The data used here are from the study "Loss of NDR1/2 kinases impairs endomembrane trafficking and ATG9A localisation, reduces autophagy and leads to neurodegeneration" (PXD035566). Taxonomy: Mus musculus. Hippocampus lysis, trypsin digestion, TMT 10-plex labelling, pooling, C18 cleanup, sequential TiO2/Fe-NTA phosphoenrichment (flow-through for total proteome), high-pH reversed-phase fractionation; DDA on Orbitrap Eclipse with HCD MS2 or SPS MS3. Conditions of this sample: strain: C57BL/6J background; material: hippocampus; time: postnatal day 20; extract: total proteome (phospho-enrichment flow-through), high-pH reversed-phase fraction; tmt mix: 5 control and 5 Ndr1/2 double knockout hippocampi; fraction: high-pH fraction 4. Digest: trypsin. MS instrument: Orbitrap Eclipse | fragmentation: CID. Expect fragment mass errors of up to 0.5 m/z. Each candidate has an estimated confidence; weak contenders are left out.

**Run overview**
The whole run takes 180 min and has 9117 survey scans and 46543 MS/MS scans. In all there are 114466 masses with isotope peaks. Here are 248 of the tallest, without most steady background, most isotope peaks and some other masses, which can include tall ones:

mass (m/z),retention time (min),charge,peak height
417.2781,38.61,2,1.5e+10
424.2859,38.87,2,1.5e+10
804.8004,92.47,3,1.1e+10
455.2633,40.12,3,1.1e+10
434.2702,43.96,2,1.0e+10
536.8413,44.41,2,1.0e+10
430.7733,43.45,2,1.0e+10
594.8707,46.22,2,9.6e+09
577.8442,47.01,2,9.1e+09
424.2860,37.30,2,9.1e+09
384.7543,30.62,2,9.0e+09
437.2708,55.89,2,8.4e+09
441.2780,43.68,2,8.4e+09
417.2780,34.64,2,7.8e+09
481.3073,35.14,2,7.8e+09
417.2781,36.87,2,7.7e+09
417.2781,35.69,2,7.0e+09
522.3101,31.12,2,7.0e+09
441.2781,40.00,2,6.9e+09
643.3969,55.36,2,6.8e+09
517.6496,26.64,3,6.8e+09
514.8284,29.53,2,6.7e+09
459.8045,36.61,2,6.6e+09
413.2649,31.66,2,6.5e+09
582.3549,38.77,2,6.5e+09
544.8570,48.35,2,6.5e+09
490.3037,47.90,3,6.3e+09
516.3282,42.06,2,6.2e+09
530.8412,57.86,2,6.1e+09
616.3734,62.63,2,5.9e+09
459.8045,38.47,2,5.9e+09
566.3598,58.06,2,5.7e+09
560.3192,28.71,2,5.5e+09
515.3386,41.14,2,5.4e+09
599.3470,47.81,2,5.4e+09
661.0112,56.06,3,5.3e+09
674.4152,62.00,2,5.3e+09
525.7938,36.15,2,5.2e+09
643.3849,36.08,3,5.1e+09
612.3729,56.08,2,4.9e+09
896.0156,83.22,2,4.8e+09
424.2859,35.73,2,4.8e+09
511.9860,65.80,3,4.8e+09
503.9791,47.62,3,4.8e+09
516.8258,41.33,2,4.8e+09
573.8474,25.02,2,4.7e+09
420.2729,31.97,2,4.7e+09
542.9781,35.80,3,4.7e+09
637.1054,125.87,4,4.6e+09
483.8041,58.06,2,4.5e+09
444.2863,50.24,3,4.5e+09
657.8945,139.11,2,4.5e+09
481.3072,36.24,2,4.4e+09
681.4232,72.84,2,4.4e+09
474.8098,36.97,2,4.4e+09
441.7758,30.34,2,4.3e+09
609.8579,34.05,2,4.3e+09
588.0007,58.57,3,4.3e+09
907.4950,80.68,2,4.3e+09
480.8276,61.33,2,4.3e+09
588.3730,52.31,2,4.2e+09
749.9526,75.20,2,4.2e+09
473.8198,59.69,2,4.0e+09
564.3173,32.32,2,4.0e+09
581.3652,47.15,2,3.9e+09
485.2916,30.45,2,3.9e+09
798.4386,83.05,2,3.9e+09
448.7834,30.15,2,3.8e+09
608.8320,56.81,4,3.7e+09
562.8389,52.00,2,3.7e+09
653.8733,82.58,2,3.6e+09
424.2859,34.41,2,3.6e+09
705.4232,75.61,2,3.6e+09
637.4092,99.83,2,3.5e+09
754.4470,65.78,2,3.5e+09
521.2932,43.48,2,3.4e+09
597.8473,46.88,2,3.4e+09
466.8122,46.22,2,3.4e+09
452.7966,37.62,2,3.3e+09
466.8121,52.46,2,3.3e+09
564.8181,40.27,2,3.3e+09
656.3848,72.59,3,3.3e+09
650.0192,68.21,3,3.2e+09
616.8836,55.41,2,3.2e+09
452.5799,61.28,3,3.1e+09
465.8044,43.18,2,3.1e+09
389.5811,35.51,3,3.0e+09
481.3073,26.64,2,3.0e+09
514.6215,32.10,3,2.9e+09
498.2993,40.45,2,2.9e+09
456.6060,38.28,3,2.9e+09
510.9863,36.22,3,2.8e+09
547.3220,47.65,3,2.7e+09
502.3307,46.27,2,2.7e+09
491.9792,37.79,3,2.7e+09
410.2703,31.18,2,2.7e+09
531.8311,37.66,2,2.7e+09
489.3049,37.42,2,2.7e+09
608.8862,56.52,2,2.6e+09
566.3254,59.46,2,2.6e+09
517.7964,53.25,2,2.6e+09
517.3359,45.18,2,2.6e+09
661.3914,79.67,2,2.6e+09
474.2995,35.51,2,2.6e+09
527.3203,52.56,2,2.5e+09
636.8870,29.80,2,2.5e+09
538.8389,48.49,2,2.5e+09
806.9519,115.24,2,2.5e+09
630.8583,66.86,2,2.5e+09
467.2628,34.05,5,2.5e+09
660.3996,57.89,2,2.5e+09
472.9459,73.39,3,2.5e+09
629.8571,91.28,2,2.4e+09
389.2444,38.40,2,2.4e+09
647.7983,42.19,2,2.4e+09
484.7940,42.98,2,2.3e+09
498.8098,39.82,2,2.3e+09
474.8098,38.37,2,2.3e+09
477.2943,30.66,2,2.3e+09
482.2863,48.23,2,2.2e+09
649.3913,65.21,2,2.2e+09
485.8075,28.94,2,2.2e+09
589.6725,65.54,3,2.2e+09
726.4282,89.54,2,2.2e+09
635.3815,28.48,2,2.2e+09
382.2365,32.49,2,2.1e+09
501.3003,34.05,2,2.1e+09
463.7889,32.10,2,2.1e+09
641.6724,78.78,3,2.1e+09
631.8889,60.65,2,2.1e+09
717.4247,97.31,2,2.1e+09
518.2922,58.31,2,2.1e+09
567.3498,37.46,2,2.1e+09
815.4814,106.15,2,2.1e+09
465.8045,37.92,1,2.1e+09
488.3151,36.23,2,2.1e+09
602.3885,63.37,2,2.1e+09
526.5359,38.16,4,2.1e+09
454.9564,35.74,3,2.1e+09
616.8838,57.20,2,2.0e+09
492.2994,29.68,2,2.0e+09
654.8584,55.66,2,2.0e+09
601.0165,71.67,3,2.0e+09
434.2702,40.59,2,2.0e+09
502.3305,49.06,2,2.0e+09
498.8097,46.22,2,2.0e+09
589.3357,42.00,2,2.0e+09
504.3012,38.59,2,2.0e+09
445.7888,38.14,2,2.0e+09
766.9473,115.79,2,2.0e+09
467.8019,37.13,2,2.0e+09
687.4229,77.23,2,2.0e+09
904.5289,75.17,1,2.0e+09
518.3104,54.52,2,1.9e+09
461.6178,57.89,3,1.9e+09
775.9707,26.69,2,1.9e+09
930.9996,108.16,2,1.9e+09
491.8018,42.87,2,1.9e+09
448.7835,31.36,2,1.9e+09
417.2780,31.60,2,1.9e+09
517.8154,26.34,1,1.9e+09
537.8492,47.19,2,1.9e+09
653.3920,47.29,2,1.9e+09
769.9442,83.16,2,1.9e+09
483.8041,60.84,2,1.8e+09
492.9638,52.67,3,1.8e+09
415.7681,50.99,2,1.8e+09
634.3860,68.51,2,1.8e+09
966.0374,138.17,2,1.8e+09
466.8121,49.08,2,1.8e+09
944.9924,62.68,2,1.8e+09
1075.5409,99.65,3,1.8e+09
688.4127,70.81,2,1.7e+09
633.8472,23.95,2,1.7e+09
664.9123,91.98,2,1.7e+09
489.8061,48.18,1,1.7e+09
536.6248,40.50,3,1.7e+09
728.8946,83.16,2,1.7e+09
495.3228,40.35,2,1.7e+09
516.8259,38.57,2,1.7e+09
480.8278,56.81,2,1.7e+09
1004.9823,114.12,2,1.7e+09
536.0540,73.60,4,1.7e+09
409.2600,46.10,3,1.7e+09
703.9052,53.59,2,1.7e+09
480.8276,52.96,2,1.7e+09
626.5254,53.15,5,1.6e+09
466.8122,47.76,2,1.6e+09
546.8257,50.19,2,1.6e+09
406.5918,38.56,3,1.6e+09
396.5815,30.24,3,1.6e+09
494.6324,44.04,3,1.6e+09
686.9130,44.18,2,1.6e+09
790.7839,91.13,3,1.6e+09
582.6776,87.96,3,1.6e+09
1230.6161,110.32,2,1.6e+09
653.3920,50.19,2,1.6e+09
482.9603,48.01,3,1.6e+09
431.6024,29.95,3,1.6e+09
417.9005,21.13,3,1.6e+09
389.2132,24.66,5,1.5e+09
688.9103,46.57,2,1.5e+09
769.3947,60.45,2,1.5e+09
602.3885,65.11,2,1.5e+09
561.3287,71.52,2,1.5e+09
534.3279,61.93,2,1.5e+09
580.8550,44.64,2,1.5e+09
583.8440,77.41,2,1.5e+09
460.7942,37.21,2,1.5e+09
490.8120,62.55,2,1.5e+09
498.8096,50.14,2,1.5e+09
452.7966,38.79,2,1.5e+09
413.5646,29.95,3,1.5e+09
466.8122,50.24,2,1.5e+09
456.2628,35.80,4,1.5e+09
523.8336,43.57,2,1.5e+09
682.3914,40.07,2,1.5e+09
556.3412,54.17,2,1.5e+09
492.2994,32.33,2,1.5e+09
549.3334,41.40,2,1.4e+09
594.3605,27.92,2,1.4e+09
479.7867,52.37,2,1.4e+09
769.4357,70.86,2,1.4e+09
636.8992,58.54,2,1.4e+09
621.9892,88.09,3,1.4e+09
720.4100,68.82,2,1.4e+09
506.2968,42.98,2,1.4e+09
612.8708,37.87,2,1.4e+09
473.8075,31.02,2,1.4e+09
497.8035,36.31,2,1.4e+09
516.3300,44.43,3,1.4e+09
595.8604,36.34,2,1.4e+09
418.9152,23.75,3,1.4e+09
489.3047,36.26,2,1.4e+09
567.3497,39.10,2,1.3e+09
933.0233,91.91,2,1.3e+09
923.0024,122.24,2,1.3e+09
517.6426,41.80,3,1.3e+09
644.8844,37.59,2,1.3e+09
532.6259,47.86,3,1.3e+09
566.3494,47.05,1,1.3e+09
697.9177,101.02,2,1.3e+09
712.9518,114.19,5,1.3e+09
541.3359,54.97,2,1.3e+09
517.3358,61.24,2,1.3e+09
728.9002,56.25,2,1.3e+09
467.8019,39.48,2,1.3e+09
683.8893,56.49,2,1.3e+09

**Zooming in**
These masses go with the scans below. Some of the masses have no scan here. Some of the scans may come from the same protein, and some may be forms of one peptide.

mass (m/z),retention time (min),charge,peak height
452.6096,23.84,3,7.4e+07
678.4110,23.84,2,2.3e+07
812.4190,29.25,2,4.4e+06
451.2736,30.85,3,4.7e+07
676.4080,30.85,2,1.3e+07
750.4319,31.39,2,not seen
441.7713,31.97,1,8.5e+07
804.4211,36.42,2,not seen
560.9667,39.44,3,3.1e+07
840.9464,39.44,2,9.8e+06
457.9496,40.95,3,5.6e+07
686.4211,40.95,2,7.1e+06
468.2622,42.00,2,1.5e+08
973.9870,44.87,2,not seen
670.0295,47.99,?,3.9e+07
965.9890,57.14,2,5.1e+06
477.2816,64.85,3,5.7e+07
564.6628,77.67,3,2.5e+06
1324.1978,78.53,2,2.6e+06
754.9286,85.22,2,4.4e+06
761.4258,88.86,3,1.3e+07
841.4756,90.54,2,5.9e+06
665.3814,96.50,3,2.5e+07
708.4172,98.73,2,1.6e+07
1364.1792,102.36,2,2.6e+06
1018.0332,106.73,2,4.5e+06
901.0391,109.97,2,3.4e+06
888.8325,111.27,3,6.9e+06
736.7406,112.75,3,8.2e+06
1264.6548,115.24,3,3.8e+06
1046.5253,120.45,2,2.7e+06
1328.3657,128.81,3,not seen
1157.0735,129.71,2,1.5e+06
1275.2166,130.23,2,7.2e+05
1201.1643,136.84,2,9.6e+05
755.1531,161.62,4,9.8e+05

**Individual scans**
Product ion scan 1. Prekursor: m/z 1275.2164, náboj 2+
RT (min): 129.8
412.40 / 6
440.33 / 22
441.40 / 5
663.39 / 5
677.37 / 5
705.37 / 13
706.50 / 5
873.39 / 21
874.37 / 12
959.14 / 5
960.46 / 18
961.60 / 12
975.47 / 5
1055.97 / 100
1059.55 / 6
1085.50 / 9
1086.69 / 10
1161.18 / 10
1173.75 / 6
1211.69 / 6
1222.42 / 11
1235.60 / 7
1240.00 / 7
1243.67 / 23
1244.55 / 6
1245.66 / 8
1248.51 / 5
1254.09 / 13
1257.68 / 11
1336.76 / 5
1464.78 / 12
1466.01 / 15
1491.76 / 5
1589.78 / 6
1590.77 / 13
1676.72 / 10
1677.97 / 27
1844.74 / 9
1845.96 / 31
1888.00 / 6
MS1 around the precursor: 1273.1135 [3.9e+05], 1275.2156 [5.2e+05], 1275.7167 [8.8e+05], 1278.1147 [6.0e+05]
Peptide: [TMT6plex]-PLPPAPAPDEYLVSPITGEK[TMT6plex], very likely
Peaks accounted for: 412.40 a2 | 440.33 b2 | 441.40 b2 13C | 663.39 y4 | 677.37 a5 | 705.37 b5 | 706.50 b5 13C | 873.39 y6 or b7 | 960.46 y7 | 961.60 y7 13C | 1055.97 y18(2+) | 1059.55 y8 | 1085.50 b9 | 1464.78 y11 | 1589.78 b13 | 1676.72 y13 or b14 | 1844.74 y15

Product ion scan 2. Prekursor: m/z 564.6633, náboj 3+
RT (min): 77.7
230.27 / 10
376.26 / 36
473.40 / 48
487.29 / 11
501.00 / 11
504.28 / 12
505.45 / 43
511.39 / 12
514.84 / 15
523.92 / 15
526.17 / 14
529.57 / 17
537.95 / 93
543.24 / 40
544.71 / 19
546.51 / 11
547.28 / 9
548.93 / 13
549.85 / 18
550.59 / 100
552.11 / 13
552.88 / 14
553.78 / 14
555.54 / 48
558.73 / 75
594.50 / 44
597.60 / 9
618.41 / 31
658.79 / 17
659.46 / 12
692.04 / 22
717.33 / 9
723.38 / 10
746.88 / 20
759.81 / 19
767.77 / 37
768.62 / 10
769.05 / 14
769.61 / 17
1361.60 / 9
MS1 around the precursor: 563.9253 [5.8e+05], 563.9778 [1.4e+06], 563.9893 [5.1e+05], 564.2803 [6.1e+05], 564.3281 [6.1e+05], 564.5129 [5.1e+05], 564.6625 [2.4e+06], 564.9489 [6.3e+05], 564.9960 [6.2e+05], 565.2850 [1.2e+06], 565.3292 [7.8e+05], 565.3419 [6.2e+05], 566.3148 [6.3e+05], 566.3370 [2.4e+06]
Peptide: [TMT6plex]-RISMVEELEK[TMT6plex], near certain
Peaks accounted for: 376.26 y1 | 473.40 b6(2+) | 487.29 y2-H2O | 505.45 y2 | 537.95 b7(2+) | 558.73 p-H2O(3+) | 594.50 b8(2+) | 597.60 y8(2+) | 618.41 y3 | 658.79 b9(2+) | 717.33 b4

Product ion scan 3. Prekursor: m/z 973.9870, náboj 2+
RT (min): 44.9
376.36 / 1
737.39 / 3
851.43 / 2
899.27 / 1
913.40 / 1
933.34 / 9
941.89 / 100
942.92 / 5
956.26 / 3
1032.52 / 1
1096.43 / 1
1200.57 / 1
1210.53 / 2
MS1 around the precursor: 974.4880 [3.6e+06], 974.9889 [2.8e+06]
Peptide: [TMT6plex]-M[Oxidation]QQNGYENPTYK[TMT6plex], very likely
Peaks accounted for: 737.39 y4 | 851.43 y5 | 1096.43 b7 | 1200.57 y8 | 1210.53 b8

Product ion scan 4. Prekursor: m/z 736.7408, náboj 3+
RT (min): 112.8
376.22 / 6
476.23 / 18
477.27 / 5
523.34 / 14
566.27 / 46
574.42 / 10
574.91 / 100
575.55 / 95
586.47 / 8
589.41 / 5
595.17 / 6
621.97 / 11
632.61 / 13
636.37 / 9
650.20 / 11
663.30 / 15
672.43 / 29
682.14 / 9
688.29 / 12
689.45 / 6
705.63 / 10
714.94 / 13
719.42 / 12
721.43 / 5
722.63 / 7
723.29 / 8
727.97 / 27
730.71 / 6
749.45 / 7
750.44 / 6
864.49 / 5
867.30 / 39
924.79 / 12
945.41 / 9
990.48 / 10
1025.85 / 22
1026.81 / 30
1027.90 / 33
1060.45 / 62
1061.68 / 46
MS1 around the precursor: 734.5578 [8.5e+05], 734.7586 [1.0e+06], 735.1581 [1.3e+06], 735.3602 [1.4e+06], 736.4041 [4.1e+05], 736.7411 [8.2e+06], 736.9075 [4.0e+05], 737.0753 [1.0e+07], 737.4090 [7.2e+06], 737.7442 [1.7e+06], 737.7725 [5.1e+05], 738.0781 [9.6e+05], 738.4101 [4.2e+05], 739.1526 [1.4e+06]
Peptide: [TMT6plex]-MDLVQEDQRDLIFK[TMT6plex], near certain
Peaks accounted for: 376.22 y1 | 476.23 b2 | 477.27 b2 13C | 523.34 y2 | 574.91 y7(2+) | 589.41 b3 | 632.61 y8(2+) | 636.37 y3 | 688.29 b4 | 689.45 b4 13C | 721.43 b10-H2O(2+) | 749.45 y4 | 864.49 y5 | 867.30 y12(2+) | 924.79 y13(2+) | 945.41 b6 | 1060.45 b7

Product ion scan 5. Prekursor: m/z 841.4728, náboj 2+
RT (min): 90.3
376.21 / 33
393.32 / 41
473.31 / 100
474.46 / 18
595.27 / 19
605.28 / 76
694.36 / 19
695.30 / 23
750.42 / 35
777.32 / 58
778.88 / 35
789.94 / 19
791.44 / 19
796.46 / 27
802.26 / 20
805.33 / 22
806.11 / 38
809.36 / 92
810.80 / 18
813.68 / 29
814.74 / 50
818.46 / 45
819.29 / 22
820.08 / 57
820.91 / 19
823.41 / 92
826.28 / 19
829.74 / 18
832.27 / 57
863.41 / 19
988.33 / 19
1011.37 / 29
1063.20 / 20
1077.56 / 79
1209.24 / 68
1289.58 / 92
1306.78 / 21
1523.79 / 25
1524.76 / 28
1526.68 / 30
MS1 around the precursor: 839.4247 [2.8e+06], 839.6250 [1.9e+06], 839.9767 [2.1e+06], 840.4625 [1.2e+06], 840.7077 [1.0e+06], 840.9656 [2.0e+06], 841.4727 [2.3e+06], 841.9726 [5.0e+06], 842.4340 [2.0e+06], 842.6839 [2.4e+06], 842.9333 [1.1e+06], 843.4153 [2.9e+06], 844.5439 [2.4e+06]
Peptide: [TMT6plex]-YPDTLLGSTEK[TMT6plex], near certain
Peaks accounted for: 376.21 y1 | 393.32 b1 | 605.28 b3 | 750.42 y5 | 791.44 a5 | 832.27 p-H2O(2+) | 863.41 y6 | 1077.56 y8 | 1289.58 y10 | 1306.78 b10

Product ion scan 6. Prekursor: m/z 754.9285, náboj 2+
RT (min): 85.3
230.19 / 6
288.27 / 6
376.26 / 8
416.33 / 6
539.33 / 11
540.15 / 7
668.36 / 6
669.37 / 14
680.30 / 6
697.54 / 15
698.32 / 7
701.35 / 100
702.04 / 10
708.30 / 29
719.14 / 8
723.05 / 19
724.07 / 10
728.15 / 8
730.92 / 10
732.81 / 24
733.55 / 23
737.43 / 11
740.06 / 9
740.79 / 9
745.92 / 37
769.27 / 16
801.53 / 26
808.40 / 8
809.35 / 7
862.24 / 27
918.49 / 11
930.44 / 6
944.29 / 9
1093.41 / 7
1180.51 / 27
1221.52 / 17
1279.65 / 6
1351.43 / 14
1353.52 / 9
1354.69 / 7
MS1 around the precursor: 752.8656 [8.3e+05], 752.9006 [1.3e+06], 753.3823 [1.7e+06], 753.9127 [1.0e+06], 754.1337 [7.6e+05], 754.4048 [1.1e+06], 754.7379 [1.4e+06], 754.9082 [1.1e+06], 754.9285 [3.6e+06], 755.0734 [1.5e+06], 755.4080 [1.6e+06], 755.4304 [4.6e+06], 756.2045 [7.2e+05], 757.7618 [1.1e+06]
Peptide: [TMT6plex]-VSYEPITTTLR, near certain
Peaks accounted for: 288.27 y2 | 416.33 b2 | 680.30 a4 | 708.30 b4 | 745.92 p-H2O(2+) | 801.53 y7 | 918.49 b6 | 930.44 y8 | 1093.41 y9 | 1180.51 y10 | 1221.52 b9

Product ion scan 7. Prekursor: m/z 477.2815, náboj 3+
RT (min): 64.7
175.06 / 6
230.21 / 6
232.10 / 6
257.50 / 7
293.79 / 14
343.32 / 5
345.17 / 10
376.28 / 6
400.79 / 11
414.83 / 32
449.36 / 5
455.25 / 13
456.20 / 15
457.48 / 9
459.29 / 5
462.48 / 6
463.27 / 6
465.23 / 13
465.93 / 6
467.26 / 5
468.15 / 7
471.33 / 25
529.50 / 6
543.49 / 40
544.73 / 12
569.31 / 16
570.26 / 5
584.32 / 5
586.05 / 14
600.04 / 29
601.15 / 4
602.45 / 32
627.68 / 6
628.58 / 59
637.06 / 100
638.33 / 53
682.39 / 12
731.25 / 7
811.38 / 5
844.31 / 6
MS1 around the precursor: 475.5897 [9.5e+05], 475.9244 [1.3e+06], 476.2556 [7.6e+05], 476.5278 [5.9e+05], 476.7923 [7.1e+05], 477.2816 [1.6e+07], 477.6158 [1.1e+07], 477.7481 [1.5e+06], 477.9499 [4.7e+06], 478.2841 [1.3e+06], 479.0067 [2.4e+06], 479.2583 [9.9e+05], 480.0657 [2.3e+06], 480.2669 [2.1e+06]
Peptide: [TMT6plex]-ISRLEEQLGR, near certain
Peaks accounted for: 175.06 y1 | 232.10 y2 | 293.79 b3(2+) | 343.32 b1 | 345.17 y3 | 414.83 b5(2+) | 455.25 y4-H2O | 456.20 y4-NH3 | 471.33 p-H2O(3+) | 543.49 b7(2+) | 569.31 b3-NH3 | 570.26 b3-NH3 13C | 584.32 y5-H2O | 600.04 b8(2+) | 602.45 y5 | 628.58 b9(2+) | 682.39 b4-NH3 | 731.25 y6 | 844.31 y7

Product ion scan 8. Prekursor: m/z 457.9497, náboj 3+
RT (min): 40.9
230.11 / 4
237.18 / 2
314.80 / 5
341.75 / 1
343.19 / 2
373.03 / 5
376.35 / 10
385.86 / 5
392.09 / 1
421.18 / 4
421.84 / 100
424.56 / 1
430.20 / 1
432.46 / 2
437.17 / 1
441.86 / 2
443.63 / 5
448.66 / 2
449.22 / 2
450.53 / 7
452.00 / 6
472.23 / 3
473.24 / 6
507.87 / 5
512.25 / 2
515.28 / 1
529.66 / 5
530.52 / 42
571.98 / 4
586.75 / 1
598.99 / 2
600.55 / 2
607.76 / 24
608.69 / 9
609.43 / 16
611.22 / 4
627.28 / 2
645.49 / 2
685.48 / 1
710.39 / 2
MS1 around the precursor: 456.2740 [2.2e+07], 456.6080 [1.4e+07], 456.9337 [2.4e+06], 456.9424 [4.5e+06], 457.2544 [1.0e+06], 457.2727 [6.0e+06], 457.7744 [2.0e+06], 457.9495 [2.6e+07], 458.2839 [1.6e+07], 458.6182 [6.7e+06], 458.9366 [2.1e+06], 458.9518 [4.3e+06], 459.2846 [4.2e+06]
Peptide: [TMT6plex]-LERVDGPK[TMT6plex], near certain
Peaks accounted for: 373.03 y5(2+) | 376.35 y1 | 421.84 b5(2+) | 472.23 b2 | 473.24 y2 | 530.52 y3

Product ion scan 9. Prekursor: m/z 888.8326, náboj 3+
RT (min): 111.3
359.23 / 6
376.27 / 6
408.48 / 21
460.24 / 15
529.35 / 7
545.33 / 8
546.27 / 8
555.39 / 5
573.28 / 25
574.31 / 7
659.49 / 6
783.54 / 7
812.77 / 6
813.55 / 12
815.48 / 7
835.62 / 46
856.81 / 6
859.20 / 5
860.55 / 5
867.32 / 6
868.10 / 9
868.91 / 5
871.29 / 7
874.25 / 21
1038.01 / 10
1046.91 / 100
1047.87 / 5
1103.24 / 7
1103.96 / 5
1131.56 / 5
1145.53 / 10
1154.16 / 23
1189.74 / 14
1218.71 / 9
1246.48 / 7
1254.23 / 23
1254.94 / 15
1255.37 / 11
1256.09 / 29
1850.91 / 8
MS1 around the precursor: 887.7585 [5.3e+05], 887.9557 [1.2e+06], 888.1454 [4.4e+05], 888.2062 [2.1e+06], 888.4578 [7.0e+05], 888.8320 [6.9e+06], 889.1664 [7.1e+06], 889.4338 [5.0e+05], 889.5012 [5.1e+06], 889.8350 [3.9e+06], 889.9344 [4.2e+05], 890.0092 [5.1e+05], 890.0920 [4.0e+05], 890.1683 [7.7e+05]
Peptide: [TMT6plex]-ETIPLQESTLYTEDRLGLK[TMT6plex], near certain
Peaks accounted for: 376.27 y1 | 408.48 y5(2+) | 460.24 b2 | 529.35 y3-NH3 | 545.33 a3 | 555.39 b3-H2O | 573.28 b3 | 574.31 b3 13C | 659.49 y4 | 783.54 b5 | 812.77 y12(2+) | 815.48 y5 | 859.20 b13-H2O(2+) | 868.10 b13(2+) | 1038.01 y16-NH3(2+) or y16-H2O(2+) | 1046.91 y16(2+) | 1103.24 y17(2+) | 1145.53 b18(2+)

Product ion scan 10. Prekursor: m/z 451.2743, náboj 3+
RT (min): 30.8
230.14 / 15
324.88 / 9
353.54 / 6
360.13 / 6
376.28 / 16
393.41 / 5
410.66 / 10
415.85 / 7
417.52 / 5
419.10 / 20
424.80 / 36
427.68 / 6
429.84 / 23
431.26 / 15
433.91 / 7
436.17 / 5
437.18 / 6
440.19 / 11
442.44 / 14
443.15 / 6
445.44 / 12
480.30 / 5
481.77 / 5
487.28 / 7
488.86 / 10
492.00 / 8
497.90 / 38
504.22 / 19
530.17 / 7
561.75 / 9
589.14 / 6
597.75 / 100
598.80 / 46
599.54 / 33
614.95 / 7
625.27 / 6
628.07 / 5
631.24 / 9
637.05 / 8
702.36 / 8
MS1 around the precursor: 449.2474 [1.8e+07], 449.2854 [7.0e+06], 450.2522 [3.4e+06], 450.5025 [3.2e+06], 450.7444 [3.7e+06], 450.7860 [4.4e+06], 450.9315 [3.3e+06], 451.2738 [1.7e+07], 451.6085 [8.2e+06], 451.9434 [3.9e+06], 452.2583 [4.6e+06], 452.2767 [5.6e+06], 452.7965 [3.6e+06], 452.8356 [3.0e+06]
Peptide: [TMT6plex]-YVRAEQK[TMT6plex], near certain
Peaks accounted for: 324.88 b3(2+) | 360.13 b4(2+) | 376.28 y1 | 424.80 b5(2+) | 431.26 y5(2+) | 445.44 p-H2O(3+) | 487.28 y2-NH3 | 488.86 b6(2+) | 504.22 y2 | 631.24 b3-NH3

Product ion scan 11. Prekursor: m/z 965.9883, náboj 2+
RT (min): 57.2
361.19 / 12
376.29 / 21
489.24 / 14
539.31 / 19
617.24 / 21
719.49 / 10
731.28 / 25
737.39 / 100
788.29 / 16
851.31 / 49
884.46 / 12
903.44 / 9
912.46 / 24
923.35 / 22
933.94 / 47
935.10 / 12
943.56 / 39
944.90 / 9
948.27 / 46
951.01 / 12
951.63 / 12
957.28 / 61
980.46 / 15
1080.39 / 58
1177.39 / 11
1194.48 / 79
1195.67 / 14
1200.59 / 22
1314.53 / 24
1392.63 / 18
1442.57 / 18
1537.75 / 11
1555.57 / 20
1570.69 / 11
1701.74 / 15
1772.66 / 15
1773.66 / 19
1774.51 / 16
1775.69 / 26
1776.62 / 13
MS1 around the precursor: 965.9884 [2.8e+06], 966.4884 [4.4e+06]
Relative to scan 3, this peptide measures about 16.00 Da lighter. Recurring here: that scan's y4, y5 and y8. Moved by the same mass: that scan's b7 to 1080.39, b8 to 1194.48.
Peptide: [TMT6plex]-MQQNGYENPTYK[TMT6plex], near certain
Peaks accounted for: 361.19 b1 | 376.29 y1 | 489.24 b2 | 539.31 y2 | 617.24 b3 | 731.28 b4 | 737.39 y4 | 788.29 b5 | 851.31 y5 | 923.35 a6 | 957.28 p-H2O(2+) | 980.46 y6 | 1080.39 b7 | 1177.39 b8-NH3 | 1194.48 b8 | 1195.67 b8 13C | 1200.59 y8 | 1314.53 y9 | 1392.63 b10 | 1442.57 y10 | 1537.75 b11-H2O | 1555.57 b11 | 1570.69 y11

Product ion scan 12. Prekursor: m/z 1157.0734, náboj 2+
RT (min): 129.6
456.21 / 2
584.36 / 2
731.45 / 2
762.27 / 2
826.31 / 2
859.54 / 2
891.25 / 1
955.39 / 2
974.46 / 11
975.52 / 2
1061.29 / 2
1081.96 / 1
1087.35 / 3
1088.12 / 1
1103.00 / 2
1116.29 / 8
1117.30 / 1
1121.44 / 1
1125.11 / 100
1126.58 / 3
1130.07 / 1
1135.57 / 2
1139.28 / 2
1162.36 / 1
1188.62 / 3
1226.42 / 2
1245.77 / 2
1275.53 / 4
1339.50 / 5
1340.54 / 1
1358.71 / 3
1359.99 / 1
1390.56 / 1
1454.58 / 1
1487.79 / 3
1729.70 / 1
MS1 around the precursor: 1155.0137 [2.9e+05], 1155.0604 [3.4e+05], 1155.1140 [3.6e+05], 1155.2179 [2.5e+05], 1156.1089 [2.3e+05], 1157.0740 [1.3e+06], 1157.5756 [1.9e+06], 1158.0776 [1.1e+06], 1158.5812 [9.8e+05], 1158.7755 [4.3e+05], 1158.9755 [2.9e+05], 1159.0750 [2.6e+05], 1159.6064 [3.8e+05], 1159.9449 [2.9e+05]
Peptide: [TMT6plex]-LLQFQDLTGIESM[Oxidation]EQC[Carbamidomethyl]R, near certain
Peaks accounted for: 584.36 b3 | 731.45 b4 | 826.31 y6 | 859.54 b5 | 974.46 b6 | 975.52 b6 13C | 1188.62 b8 | 1339.50 y11 | 1340.54 y11 13C | 1358.71 b10 | 1487.79 b11

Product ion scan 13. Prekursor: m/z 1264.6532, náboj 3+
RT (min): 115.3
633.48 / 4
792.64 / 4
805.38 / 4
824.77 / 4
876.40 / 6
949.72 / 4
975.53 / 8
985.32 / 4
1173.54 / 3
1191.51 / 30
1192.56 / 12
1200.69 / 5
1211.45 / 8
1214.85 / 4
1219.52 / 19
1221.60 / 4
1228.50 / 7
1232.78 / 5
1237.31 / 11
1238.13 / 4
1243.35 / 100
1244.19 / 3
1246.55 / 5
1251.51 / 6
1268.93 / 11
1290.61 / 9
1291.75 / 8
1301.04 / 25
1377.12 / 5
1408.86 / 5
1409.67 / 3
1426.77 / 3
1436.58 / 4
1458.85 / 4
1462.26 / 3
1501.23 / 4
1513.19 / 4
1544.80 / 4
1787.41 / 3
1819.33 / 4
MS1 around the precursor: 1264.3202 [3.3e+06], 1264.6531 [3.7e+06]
Peptide: [TMT6plex]-SGASTATAVTDVPSGN[Deamidated]LAGAGEAGK[TMT6plex]LEEVM[Oxidation]QELR, long shot or [TMT6plex]-SGASTATAVTDVPSGNLAGAGEAGK[TMT6plex]LEEVM[Oxidation]Q[Deamidated]ELR, long shot or [TMT6plex]-SGASTATAVTDVPSGNLAGAGEAGK[TMT6plex]LEEVM[Oxidation]QELR isolated at M+1, long shot
Peaks accounted for (first sequence): 633.48 b5 | 805.38 b7 | 876.40 b8 | 975.53 b9 | 1173.54 b11-H2O | 1191.51 b11 | 1192.56 b11 13C | 1251.51 y22(2+) | 1290.61 b12 | 1291.75 b12 13C | 1301.04 y23(2+) | 1436.58 b27(2+) | 1458.85 y26(2+) | 1501.23 b28(2+) | 1544.80 y28(2+)

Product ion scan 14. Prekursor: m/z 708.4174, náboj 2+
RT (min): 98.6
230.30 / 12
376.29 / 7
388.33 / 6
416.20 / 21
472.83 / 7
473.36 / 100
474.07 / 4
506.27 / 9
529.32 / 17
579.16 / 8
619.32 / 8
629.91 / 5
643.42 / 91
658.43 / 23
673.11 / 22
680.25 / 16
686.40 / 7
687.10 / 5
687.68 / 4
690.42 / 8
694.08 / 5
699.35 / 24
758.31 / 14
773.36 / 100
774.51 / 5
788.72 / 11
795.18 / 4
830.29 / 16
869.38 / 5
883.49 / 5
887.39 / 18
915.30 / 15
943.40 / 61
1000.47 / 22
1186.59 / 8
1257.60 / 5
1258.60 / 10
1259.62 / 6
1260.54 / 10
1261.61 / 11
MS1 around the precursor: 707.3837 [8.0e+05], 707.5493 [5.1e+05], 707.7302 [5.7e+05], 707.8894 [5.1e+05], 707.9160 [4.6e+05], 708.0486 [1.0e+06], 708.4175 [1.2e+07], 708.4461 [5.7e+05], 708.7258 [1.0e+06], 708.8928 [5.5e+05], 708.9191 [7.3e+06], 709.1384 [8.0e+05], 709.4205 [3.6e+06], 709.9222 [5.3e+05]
Peptide: [TMT6plex]-WIEDGIPK[TMT6plex], near certain
Peaks accounted for: 376.29 y1 | 388.33 a1 | 416.20 b1 | 473.36 y2 | 529.32 b2 | 643.42 y4 | 658.43 b3 | 699.35 p-H2O(2+) | 758.31 y5 | 773.36 b4 | 774.51 b4 13C | 830.29 b5 | 869.38 y6-H2O | 887.39 y6 | 943.40 b6 | 1000.47 y7

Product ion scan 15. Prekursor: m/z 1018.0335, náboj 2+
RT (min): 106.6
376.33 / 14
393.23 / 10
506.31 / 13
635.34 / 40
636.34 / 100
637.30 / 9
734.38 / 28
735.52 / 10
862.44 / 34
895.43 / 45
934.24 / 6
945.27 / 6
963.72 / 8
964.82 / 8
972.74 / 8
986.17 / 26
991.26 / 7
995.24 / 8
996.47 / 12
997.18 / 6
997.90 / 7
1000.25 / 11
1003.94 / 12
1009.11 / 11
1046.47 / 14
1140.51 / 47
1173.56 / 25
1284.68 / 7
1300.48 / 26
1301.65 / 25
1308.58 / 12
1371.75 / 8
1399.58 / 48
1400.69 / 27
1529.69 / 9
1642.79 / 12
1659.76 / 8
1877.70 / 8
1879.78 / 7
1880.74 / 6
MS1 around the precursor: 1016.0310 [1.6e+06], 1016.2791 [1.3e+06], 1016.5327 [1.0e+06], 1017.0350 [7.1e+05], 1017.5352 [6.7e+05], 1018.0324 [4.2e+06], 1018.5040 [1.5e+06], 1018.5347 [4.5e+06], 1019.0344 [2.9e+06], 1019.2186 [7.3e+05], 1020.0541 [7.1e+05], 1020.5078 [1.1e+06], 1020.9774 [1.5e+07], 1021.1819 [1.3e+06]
Peptide: [TMT6plex]-YLEVQYDC[Carbamidomethyl]VPYK[TMT6plex], near certain
Peaks accounted for: 376.33 y1 | 393.23 b1 | 506.31 b2 | 635.34 b3 | 636.34 y3 | 637.30 y3 13C | 734.38 b4 | 862.44 b5 | 895.43 y5 | 1009.11 p-H2O(2+) | 1140.51 b7 | 1173.56 y7 | 1284.68 y8-NH3 | 1300.48 b8 | 1301.65 y8 | 1371.75 a9 | 1399.58 b9 | 1400.69 y9 | 1529.69 y10 | 1642.79 y11 | 1659.76 b11

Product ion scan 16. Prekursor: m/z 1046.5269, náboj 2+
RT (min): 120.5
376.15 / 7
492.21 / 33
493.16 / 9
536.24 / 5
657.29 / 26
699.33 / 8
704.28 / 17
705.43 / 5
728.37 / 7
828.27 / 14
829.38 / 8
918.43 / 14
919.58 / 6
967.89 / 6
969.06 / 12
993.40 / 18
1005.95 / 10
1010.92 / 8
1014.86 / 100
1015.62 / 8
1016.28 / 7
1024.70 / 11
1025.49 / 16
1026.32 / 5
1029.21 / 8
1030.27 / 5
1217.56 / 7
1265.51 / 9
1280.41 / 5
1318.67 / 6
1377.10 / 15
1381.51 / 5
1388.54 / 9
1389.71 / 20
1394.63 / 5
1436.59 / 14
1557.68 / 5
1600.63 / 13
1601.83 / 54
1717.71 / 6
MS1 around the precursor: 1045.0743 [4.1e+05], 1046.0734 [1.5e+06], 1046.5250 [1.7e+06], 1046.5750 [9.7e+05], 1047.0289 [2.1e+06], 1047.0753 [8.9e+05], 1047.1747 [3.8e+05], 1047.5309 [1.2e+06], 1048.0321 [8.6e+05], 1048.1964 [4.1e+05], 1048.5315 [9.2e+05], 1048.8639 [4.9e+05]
Peptide: [TMT6plex]-FDPDATQFIEYC[Carbamidomethyl]K[TMT6plex], near certain
Peaks accounted for: 376.15 y1 | 492.21 b2 | 493.16 b2 13C | 536.24 y2 | 699.33 y3 | 704.28 b4 | 705.43 b4 13C | 828.27 y4 | 829.38 y4 13C | 1388.54 y9 | 1600.63 y11

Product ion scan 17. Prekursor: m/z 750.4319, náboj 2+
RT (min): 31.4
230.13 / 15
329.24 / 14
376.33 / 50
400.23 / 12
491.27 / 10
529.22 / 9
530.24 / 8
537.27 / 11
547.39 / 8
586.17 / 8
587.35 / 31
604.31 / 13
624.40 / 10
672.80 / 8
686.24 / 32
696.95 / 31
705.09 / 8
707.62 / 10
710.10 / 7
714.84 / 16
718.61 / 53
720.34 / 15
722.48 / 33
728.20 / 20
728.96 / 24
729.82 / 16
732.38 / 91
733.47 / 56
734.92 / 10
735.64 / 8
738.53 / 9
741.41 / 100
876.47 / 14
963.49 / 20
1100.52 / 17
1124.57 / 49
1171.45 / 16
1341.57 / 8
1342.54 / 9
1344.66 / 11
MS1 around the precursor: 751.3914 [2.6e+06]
Peptide: [TMT6plex]-VAHSGSQIDK[TMT6plex], near certain
Peaks accounted for: 329.24 b1 | 376.33 y1 | 400.23 b2 | 491.27 y2 | 537.27 b3 | 587.35 y3-NH3 | 604.31 y3 | 624.40 b4 | 732.38 y4 | 733.47 y4 13C | 741.41 p-H2O(2+) | 876.47 y6 | 963.49 y7 | 1100.52 y8 | 1124.57 b9 | 1171.45 y9

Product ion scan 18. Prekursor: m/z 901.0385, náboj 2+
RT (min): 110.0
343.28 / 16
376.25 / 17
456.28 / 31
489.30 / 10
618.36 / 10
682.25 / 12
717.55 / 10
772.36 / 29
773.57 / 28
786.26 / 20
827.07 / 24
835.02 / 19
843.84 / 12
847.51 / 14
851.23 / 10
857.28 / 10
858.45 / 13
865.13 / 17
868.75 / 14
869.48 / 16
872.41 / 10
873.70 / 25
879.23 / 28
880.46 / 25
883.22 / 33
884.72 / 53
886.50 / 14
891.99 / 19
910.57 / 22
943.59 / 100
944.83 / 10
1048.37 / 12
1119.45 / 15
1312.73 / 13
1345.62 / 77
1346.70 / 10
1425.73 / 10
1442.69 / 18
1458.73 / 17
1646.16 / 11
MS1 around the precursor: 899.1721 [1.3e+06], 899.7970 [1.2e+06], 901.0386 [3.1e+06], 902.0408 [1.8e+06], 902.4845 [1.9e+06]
Peptide: [TMT6plex]-LLPEATTEVEIK[TMT6plex], near certain
Peaks accounted for: 343.28 b1 | 376.25 y1 | 456.28 b2 | 489.30 y2 | 618.36 y3 | 682.25 b4 | 717.55 y4 | 891.99 p-H2O(2+) | 1119.45 y8 | 1312.73 b10 | 1345.62 y10 | 1346.70 y10 13C | 1425.73 b11 | 1458.73 y11

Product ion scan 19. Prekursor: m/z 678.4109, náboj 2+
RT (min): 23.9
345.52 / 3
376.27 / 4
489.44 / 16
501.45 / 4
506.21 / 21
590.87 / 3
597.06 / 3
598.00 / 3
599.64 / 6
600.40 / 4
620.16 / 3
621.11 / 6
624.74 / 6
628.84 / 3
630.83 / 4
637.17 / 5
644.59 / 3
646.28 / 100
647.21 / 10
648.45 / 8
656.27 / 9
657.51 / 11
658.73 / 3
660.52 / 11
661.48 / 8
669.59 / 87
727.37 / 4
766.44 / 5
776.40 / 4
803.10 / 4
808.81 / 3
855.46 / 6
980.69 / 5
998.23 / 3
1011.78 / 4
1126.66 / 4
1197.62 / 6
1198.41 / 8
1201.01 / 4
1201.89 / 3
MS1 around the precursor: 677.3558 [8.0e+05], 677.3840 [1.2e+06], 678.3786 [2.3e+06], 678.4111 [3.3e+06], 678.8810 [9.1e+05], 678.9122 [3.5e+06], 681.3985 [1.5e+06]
Peptide: [TMT6plex]-DRQHTLK[TMT6plex], near certain
Peaks accounted for: 376.27 y1 | 489.44 y2 | 501.45 b2 | 506.21 y6(2+) | 669.59 p-H2O(2+) | 727.37 y4 | 766.44 b4 | 855.46 y5 | 980.69 b6 | 1011.78 y6

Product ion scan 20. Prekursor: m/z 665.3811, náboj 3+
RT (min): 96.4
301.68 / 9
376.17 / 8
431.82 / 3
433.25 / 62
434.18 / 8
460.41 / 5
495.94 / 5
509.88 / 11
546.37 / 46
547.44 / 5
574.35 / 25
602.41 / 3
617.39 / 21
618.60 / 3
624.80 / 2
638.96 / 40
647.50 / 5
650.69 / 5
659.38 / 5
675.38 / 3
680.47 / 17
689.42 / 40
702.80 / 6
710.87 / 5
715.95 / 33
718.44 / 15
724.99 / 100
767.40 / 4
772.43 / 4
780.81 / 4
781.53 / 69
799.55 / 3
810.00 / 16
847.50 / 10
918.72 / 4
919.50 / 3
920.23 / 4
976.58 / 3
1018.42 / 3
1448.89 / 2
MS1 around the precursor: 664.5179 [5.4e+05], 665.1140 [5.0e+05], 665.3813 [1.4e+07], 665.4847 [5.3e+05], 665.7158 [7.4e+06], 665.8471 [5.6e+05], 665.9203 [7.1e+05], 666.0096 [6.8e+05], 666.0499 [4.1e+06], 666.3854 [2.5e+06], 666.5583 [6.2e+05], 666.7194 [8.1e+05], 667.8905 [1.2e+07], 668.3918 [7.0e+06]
Peptide: [TMT6plex]-RTDIFGVEETAIGK[TMT6plex], near certain
Peaks accounted for: 301.68 b3(2+) | 376.17 y1 | 431.82 b5(2+) | 433.25 y2 | 434.18 y2 13C | 460.41 b6(2+) | 509.88 b7(2+) | 546.37 y3 | 547.44 y3 13C | 574.35 a3 or b8(2+) | 602.41 b3 | 617.39 y4 | 638.96 b9(2+) | 659.38 p-H2O(3+) | 680.47 b10-H2O(2+) | 689.42 b10(2+) | 715.95 b11-H2O(2+) | 718.44 y5 | 724.99 b11(2+) | 772.43 b12-H2O(2+) | 781.53 b12(2+) | 810.00 b13(2+) | 847.50 y6 | 919.50 b6 | 976.58 y7 | 1018.42 b7 | 1448.89 b11

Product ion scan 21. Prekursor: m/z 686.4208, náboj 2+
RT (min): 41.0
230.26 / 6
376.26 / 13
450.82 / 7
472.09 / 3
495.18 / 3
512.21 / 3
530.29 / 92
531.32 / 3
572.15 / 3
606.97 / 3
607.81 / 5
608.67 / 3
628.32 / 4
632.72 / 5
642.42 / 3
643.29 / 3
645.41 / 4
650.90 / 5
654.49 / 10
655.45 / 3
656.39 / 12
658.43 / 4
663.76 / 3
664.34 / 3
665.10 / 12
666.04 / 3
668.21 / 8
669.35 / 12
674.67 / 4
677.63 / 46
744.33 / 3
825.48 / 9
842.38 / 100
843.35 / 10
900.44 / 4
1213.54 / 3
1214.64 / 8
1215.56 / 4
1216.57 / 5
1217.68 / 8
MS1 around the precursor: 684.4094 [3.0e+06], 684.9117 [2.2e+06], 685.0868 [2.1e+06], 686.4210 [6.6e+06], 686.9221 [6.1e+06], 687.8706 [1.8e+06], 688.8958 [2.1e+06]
The same neutral mass as scan 8, in a different charge state and at about the same time. Shared peaks include that scan's b2, y1 and y3.
Peptide: [TMT6plex]-LERVDGPK[TMT6plex], near certain
Peaks accounted for: 376.26 y1 | 450.82 y6(2+) | 472.09 b2 | 512.21 y3-H2O | 530.29 y3 | 531.32 y3 13C | 645.41 y4 | 677.63 p-H2O(2+) | 744.33 y5 | 825.48 b5-NH3 | 842.38 b5 | 843.35 b5 13C | 900.44 y6

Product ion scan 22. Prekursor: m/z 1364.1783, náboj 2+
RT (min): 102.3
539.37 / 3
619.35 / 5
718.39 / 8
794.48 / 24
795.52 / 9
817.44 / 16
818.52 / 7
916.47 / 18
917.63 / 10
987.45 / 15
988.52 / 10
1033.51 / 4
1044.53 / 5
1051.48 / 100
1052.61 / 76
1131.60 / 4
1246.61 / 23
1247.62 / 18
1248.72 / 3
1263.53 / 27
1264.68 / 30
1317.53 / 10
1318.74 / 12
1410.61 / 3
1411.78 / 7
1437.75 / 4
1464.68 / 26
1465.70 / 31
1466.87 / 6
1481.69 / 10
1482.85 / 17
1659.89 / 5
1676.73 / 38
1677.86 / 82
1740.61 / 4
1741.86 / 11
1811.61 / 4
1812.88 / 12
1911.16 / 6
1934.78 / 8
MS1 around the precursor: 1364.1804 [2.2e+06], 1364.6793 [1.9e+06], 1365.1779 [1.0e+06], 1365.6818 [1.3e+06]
Peptide: [TMT6plex]-TQC[Carbamidomethyl]VVVAGSDAFPDPC[Carbamidomethyl]PGTYK[TMT6plex], near certain
Peaks accounted for: 539.37 y2 | 619.35 b3 | 718.39 b4 | 794.48 y5 | 795.52 y5 13C | 817.44 b5 | 818.52 b5 13C | 916.47 b6 | 917.63 b6 13C | 987.45 b7 | 988.52 b7 13C | 1033.51 y7-H2O | 1044.53 b8 | 1051.48 y7 | 1052.61 y7 13C | 1131.60 b9 | 1246.61 b10 | 1247.62 b10 13C | 1263.53 y9 | 1317.53 b11 | 1410.61 y10 | 1464.68 b12 | 1481.69 y11 | 1659.89 b14-NH3 | 1676.73 b14 | 1740.61 y14

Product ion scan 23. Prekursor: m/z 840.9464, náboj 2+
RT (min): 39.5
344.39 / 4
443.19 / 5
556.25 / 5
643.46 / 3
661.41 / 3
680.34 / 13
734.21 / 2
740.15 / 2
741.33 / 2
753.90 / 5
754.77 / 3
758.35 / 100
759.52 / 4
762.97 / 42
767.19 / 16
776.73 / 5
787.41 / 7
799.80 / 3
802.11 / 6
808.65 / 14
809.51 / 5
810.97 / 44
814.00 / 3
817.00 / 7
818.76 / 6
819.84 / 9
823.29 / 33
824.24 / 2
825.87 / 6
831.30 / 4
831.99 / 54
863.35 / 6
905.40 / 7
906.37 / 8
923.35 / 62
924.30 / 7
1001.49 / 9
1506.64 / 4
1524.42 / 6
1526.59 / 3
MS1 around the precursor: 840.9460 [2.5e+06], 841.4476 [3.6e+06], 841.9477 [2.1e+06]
Peptide: [TMT6plex]-NVLSDSRPASYSR, near certain
Peaks accounted for: 443.19 b2 | 556.25 b3 | 643.46 b4 | 680.34 y6 | 741.33 b5-NH3 | 753.90 b12(2+) | 758.35 b5 | 759.52 b5 13C | 831.99 p-H2O(2+) | 905.40 y8-H2O | 906.37 y8-NH3 | 923.35 y8 | 924.30 y8 13C | 1001.49 b7 | 1506.64 b12

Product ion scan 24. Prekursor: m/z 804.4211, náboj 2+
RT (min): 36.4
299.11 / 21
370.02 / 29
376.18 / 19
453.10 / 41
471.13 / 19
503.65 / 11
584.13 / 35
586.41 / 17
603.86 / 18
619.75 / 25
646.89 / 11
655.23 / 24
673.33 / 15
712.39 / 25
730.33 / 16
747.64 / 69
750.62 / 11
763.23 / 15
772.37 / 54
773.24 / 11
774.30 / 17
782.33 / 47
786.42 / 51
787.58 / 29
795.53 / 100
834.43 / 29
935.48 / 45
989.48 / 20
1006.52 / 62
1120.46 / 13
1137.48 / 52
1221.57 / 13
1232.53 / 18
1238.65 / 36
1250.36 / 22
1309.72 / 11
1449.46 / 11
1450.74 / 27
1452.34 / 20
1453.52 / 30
Peptide: [Acetyl]-AANATMATSGSARK[TMT6plex], near certain
Peaks accounted for: 299.11 b3 | 370.02 b4 | 376.18 y1 | 453.10 b5-H2O | 471.13 b5 | 503.65 y8(2+) | 584.13 b6-H2O | 586.41 y3-NH3 | 619.75 y10(2+) | 655.23 b7-H2O | 673.33 b7 or y4-NH3 | 712.39 y12(2+) | 730.33 y5-NH3 | 747.64 y13(2+) or y5 | 774.30 b8 | 795.53 p-H2O(2+) | 834.43 y6 | 935.48 y7 | 989.48 y8-NH3 | 1006.52 y8 | 1120.46 y9-NH3 | 1137.48 y9 | 1221.57 y10-NH3 | 1232.53 b13 | 1238.65 y10 | 1309.72 y11

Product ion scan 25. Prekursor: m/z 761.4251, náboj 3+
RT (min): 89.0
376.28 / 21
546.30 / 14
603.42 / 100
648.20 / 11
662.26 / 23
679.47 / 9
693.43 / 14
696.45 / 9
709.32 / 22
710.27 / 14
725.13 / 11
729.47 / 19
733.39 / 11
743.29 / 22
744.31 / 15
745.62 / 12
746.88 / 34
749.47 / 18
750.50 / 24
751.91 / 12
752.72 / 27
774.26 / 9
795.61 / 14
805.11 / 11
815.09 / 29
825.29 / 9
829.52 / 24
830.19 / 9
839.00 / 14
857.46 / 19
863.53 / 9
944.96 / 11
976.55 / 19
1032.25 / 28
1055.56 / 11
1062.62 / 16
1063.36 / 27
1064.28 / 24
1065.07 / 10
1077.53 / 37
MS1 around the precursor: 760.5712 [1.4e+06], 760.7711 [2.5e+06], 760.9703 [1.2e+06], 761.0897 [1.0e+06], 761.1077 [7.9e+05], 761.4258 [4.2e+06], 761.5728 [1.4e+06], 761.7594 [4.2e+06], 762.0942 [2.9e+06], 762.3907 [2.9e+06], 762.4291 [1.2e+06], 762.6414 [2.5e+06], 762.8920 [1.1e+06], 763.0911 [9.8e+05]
Compared with scan 5, this peptide measures about 600.32 Da heavier. The peaks in common include that scan's y1, y5, y6 and y8.
Peptide: [TMT6plex]-TTLERYPDTLLGSTEK[TMT6plex], near certain
Peaks accounted for: 376.28 y1 | 603.42 b8(2+) | 693.43 y4 | 733.39 y5-NH3 | 750.50 y5 | 795.61 b12(2+) | 805.11 y12(2+) | 830.19 b13-H2O(2+) | 839.00 b13(2+) | 863.53 y6 | 944.96 b15-H2O(2+) | 1062.62 a7 | 1077.53 y8

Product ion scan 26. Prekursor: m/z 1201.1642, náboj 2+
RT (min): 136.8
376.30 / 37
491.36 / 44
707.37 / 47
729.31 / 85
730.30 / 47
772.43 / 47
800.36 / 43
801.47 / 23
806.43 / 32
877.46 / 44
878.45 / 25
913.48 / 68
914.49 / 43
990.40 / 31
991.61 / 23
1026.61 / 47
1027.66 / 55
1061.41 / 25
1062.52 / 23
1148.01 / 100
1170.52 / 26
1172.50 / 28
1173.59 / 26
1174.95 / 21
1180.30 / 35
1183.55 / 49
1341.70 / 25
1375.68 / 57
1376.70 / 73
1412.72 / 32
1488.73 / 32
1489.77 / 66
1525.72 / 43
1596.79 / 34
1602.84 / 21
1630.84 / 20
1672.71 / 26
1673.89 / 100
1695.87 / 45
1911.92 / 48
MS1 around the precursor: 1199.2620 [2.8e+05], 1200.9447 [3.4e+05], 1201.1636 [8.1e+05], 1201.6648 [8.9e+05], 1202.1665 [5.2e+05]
Peptide: [TMT6plex]-SPLSDAILGEQALAVTDDK[TMT6plex], near certain
Peaks accounted for: 376.30 y1 | 491.36 y2 | 707.37 y4 | 729.31 b5 | 730.30 b5 13C | 772.43 a6 | 800.36 b6 | 806.43 y5 | 877.46 y6 | 878.45 y6 13C | 913.48 b7 | 914.49 b7 13C | 990.40 y7 | 1026.61 b8 | 1061.41 y8 | 1375.68 y11 | 1488.73 y12 | 1672.71 y14

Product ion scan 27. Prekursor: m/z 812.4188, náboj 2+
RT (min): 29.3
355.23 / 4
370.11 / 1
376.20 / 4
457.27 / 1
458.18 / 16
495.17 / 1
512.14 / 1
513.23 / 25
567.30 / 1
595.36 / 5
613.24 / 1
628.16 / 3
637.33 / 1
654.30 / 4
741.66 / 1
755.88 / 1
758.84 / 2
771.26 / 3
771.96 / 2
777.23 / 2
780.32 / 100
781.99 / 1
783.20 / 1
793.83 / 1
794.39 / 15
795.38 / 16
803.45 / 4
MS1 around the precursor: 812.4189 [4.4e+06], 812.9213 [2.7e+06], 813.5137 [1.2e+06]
Peptide: [Acetyl]-AANATM[Oxidation]ATSGSARK[TMT6plex], toss-up
Peaks accounted for: 376.20 y1 | 628.16 y10(2+) | 654.30 y11-H2O(2+) | 803.45 p-H2O(2+)

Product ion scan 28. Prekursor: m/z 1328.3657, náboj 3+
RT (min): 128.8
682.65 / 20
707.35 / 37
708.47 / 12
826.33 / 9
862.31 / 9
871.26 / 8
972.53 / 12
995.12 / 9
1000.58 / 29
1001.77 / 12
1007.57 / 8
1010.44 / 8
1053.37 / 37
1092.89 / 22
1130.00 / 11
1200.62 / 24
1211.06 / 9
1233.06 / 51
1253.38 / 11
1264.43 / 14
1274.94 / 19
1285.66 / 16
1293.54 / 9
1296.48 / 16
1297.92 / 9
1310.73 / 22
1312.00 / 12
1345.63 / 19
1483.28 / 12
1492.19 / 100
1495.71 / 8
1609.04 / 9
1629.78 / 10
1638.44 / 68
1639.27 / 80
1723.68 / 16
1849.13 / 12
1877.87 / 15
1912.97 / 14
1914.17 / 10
Peptide: [TMT6plex]-GPPPEPPVPPVPGVSEDEAGGPGSADRAEIELLYK[TMT6plex] isolated at M+1, toss-up
Peaks accounted for: 682.65 y9(2+) | 707.35 b5 | 708.47 b5 13C | 972.53 a8 | 995.12 b18-H2O(2+) or y27(3+) | 1000.58 b8 | 1001.77 b8 13C | 1007.57 y6 | 1053.37 y18(2+) | 1092.89 y30(3+) | 1200.62 y33(3+) | 1233.06 y34(3+) | 1293.54 b11 | 1296.48 y23(2+) | 1345.63 y24(2+) or y9-H2O | 1492.19 y27(2+) | 1638.44 y30(2+) | 1877.87 b17

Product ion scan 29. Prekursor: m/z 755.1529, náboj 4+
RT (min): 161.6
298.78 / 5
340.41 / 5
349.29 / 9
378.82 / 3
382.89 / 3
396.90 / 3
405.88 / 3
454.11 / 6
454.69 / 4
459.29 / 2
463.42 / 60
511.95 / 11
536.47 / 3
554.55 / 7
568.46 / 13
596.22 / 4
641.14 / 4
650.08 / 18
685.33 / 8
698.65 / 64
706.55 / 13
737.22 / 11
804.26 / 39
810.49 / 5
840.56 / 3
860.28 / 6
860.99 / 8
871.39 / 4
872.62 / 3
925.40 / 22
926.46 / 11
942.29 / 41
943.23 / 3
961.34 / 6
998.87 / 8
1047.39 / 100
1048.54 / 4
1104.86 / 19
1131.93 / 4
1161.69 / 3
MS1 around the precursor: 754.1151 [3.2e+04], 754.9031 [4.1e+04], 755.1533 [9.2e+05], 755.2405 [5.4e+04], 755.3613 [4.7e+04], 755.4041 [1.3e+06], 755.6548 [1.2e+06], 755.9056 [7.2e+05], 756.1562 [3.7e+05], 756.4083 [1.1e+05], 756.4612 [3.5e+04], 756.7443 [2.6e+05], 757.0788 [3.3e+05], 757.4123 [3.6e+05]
Peptide: [TMT6plex]-NHDTLDPIYLPVALELLDAPEHFR, near certain
Peaks accounted for: 298.78 b3(2+) | 349.29 b4(2+) | 378.82 y6(2+) | 405.88 b5(2+) | 459.29 y3 | 463.42 b6(2+) | 511.95 b7(2+) | 536.47 y14(3+) | 568.46 b8(2+) or a3 | 596.22 b3 | 650.08 b9(2+) | 685.33 y5 | 698.65 y18(3+) | 737.22 y19(3+) | 804.26 y14(2+) or b12(2+) | 810.49 b5 | 871.39 y7 | 925.40 b6 | 926.46 b6 13C | 942.29 y16(2+) | 961.34 b15(2+) | 998.87 y17(2+) | 1047.39 y18(2+) | 1104.86 y19(2+) | 1131.93 b18(2+)

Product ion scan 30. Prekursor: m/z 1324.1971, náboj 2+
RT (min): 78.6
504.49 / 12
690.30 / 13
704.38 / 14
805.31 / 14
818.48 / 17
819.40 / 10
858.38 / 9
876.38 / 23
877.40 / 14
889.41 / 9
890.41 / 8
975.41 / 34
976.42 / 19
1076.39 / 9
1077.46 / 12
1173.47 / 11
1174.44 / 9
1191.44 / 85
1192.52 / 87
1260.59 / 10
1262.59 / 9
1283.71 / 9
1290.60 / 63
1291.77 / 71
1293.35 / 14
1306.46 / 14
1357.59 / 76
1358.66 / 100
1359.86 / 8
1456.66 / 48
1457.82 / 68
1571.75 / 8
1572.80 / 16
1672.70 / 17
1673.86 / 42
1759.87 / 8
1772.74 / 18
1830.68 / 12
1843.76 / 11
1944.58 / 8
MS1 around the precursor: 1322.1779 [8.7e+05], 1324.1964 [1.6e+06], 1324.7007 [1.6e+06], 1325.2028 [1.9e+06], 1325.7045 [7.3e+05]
Peptide: [TMT6plex]-SGASTATAVTDVPSGNLAGAGEAGK[TMT6plex], near certain
Peaks accounted for: 690.30 y5 | 704.38 b6 | 805.31 b7 | 818.48 y7 | 819.40 y7 13C | 858.38 b8-H2O | 876.38 b8 | 877.40 b8 13C | 889.41 y8 | 975.41 b9 | 976.42 b9 13C | 1076.39 b10 | 1173.47 b11-H2O or y11 | 1191.44 b11 | 1260.59 y12 | 1262.59 a12 | 1290.60 b12 | 1357.59 y13 | 1456.66 y14 | 1571.75 y15 | 1672.70 y16

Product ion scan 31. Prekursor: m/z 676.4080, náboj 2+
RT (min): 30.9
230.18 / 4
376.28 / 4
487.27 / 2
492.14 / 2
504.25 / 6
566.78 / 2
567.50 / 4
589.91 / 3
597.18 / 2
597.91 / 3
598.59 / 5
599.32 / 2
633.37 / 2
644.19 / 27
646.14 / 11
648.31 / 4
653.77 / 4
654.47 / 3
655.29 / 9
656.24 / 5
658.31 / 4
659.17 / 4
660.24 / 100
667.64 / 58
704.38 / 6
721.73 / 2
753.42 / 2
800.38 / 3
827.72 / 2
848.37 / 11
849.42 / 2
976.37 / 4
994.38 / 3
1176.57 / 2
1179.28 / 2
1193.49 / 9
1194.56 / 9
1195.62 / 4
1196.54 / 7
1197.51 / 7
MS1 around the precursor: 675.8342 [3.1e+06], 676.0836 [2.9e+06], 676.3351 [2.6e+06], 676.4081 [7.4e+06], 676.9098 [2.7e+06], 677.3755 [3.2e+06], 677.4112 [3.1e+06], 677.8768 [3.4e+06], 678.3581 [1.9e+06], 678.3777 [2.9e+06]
Peptide: [TMT6plex]-YVRAEQK[TMT6plex], near certain
Peaks accounted for: 376.28 y1 | 487.27 y2-NH3 | 492.14 b2 | 504.25 y2 | 633.37 y3 | 648.31 b3 | 667.64 p-H2O(2+) | 704.38 y4 | 848.37 b5 | 849.42 b5 13C | 976.37 b6

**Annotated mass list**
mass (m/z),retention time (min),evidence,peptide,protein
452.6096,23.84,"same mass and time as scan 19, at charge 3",[TMT6plex]-DRQHTLK[TMT6plex],App
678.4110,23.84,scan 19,[TMT6plex]-DRQHTLK[TMT6plex],App
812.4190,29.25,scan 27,[Acetyl]-AANATM[Oxidation]ATSGSARK[TMT6plex] (uncertain),"Eif4a3, if the peptide is right"
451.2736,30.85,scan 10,[TMT6plex]-YVRAEQK[TMT6plex],App
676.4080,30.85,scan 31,[TMT6plex]-YVRAEQK[TMT6plex],App
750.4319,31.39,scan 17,[TMT6plex]-VAHSGSQIDK[TMT6plex],a variant or close relative of Scyl2
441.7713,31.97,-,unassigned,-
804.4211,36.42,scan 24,[Acetyl]-AANATMATSGSARK[TMT6plex],Eif4a3
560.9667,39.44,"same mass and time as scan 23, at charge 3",[TMT6plex]-NVLSDSRPASYSR,Coro1b
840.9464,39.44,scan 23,[TMT6plex]-NVLSDSRPASYSR,Coro1b
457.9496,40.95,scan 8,[TMT6plex]-LERVDGPK[TMT6plex],Rraga (or a close relative)
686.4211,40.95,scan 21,[TMT6plex]-LERVDGPK[TMT6plex],Rraga (or a close relative)
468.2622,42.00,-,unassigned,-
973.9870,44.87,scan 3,[TMT6plex]-M[Oxidation]QQNGYENPTYK[TMT6plex],App
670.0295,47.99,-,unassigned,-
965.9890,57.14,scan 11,[TMT6plex]-MQQNGYENPTYK[TMT6plex],App
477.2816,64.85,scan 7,[TMT6plex]-ISRLEEQLGR,Coro1b
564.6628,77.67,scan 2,[TMT6plex]-RISMVEELEK[TMT6plex],Kars1
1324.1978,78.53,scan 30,[TMT6plex]-SGASTATAVTDVPSGNLAGAGEAGK[TMT6plex],Coro1b
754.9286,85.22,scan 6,[TMT6plex]-VSYEPITTTLR,Scn8a
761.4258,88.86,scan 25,[TMT6plex]-TTLERYPDTLLGSTEK[TMT6plex],Kcnd3
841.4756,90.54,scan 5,[TMT6plex]-YPDTLLGSTEK[TMT6plex],Kcnd3
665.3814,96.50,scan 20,[TMT6plex]-RTDIFGVEETAIGK[TMT6plex],Sf3a1
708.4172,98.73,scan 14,[TMT6plex]-WIEDGIPK[TMT6plex],Gng13
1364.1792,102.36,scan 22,[TMT6plex]-TQC[Carbamidomethyl]VVVAGSDAFPDPC[Carbamidomethyl]PGTYK[TMT6plex],Adgrl1
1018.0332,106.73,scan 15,[TMT6plex]-YLEVQYDC[Carbamidomethyl]VPYK[TMT6plex],a variant or close relative of Adgrl1
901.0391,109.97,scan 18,[TMT6plex]-LLPEATTEVEIK[TMT6plex],Scn8a
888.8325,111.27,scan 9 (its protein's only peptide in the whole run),[TMT6plex]-ETIPLQESTLYTEDRLGLK[TMT6plex],Ppt1 (rests on one peptide)
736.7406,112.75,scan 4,[TMT6plex]-MDLVQEDQRDLIFK[TMT6plex],Rraga (or a close relative)
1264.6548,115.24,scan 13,[TMT6plex]-SGASTATAVTDVPSGN[Deamidated]LAGAGEAGK[TMT6plex]LEEVM[Oxidation]QELR (only a guess),"Coro1b, if the peptide is right"
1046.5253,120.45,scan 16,[TMT6plex]-FDPDATQFIEYC[Carbamidomethyl]K[TMT6plex],Scn8a
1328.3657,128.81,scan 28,[TMT6plex]-GPPPEPPVPPVPGVSEDEAGGPGSADRAEIELLYK[TMT6plex] isolated at M+1 (uncertain),"Adgrl1, if the peptide is right"
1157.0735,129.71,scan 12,[TMT6plex]-LLQFQDLTGIESM[Oxidation]EQC[Carbamidomethyl]R,Faf2
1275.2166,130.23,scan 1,[TMT6plex]-PLPPAPAPDEYLVSPITGEK[TMT6plex],Sf3a1
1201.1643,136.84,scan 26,[TMT6plex]-SPLSDAILGEQALAVTDDK[TMT6plex],Tmem132a
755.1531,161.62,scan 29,[TMT6plex]-NHDTLDPIYLPVALELLDAPEHFR,Tmem132a

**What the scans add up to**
- Scans 1 and 20: 2 peptides of Splicing factor 3A subunit 1 (Sf3a1, Q8K4Z5). These scans cover residues 398-417 and 471-484 of its 791 residues.
- Scans 3, 10, 11, 19 and 31: 3 peptides of Amyloid-beta precursor protein (App, P12023). These scans cover residues 497-510 and 752-763 of its 770 residues.
- Scans 4, 8 and 21: 2 peptides of Ras-related GTP-binding protein A (Rraga, Q80X95). These scans cover residues 129-142 and 300-307 of its 313 residues. Each could also come from a close relative.
- Scans 5 and 25: 2 peptides of A-type voltage-gated potassium channel KCND3 (Kcnd3, Q9Z0V1). These scans cover residues 56-71 of its 655 residues.
- Scans 6, 16 and 18: 3 peptides of Sodium channel protein type 8 subunit alpha (Scn8a, Q9WTU3). These scans cover residues 661-672, 1793-1805 and 1879-1889 of its 1978 residues.
- Scans 7, 23 and 30: 3 peptides of Coronin-1B (Coro1b, Q9WUM3). These scans cover residues 410-447 and 469-478 of its 484 residues. Scan 13 may belong here too.
- Scans 15 and 22: 2 peptides of Adhesion G protein-coupled receptor L1 (Adgrl1, Q80TR1) or of its close relatives. Scan 28 may belong here too.
- Scans 26 and 29: 2 peptides of Transmembrane protein 132A (Tmem132a, Q922P8). These scans cover residues 33-56 and 610-628 of its 1018 residues.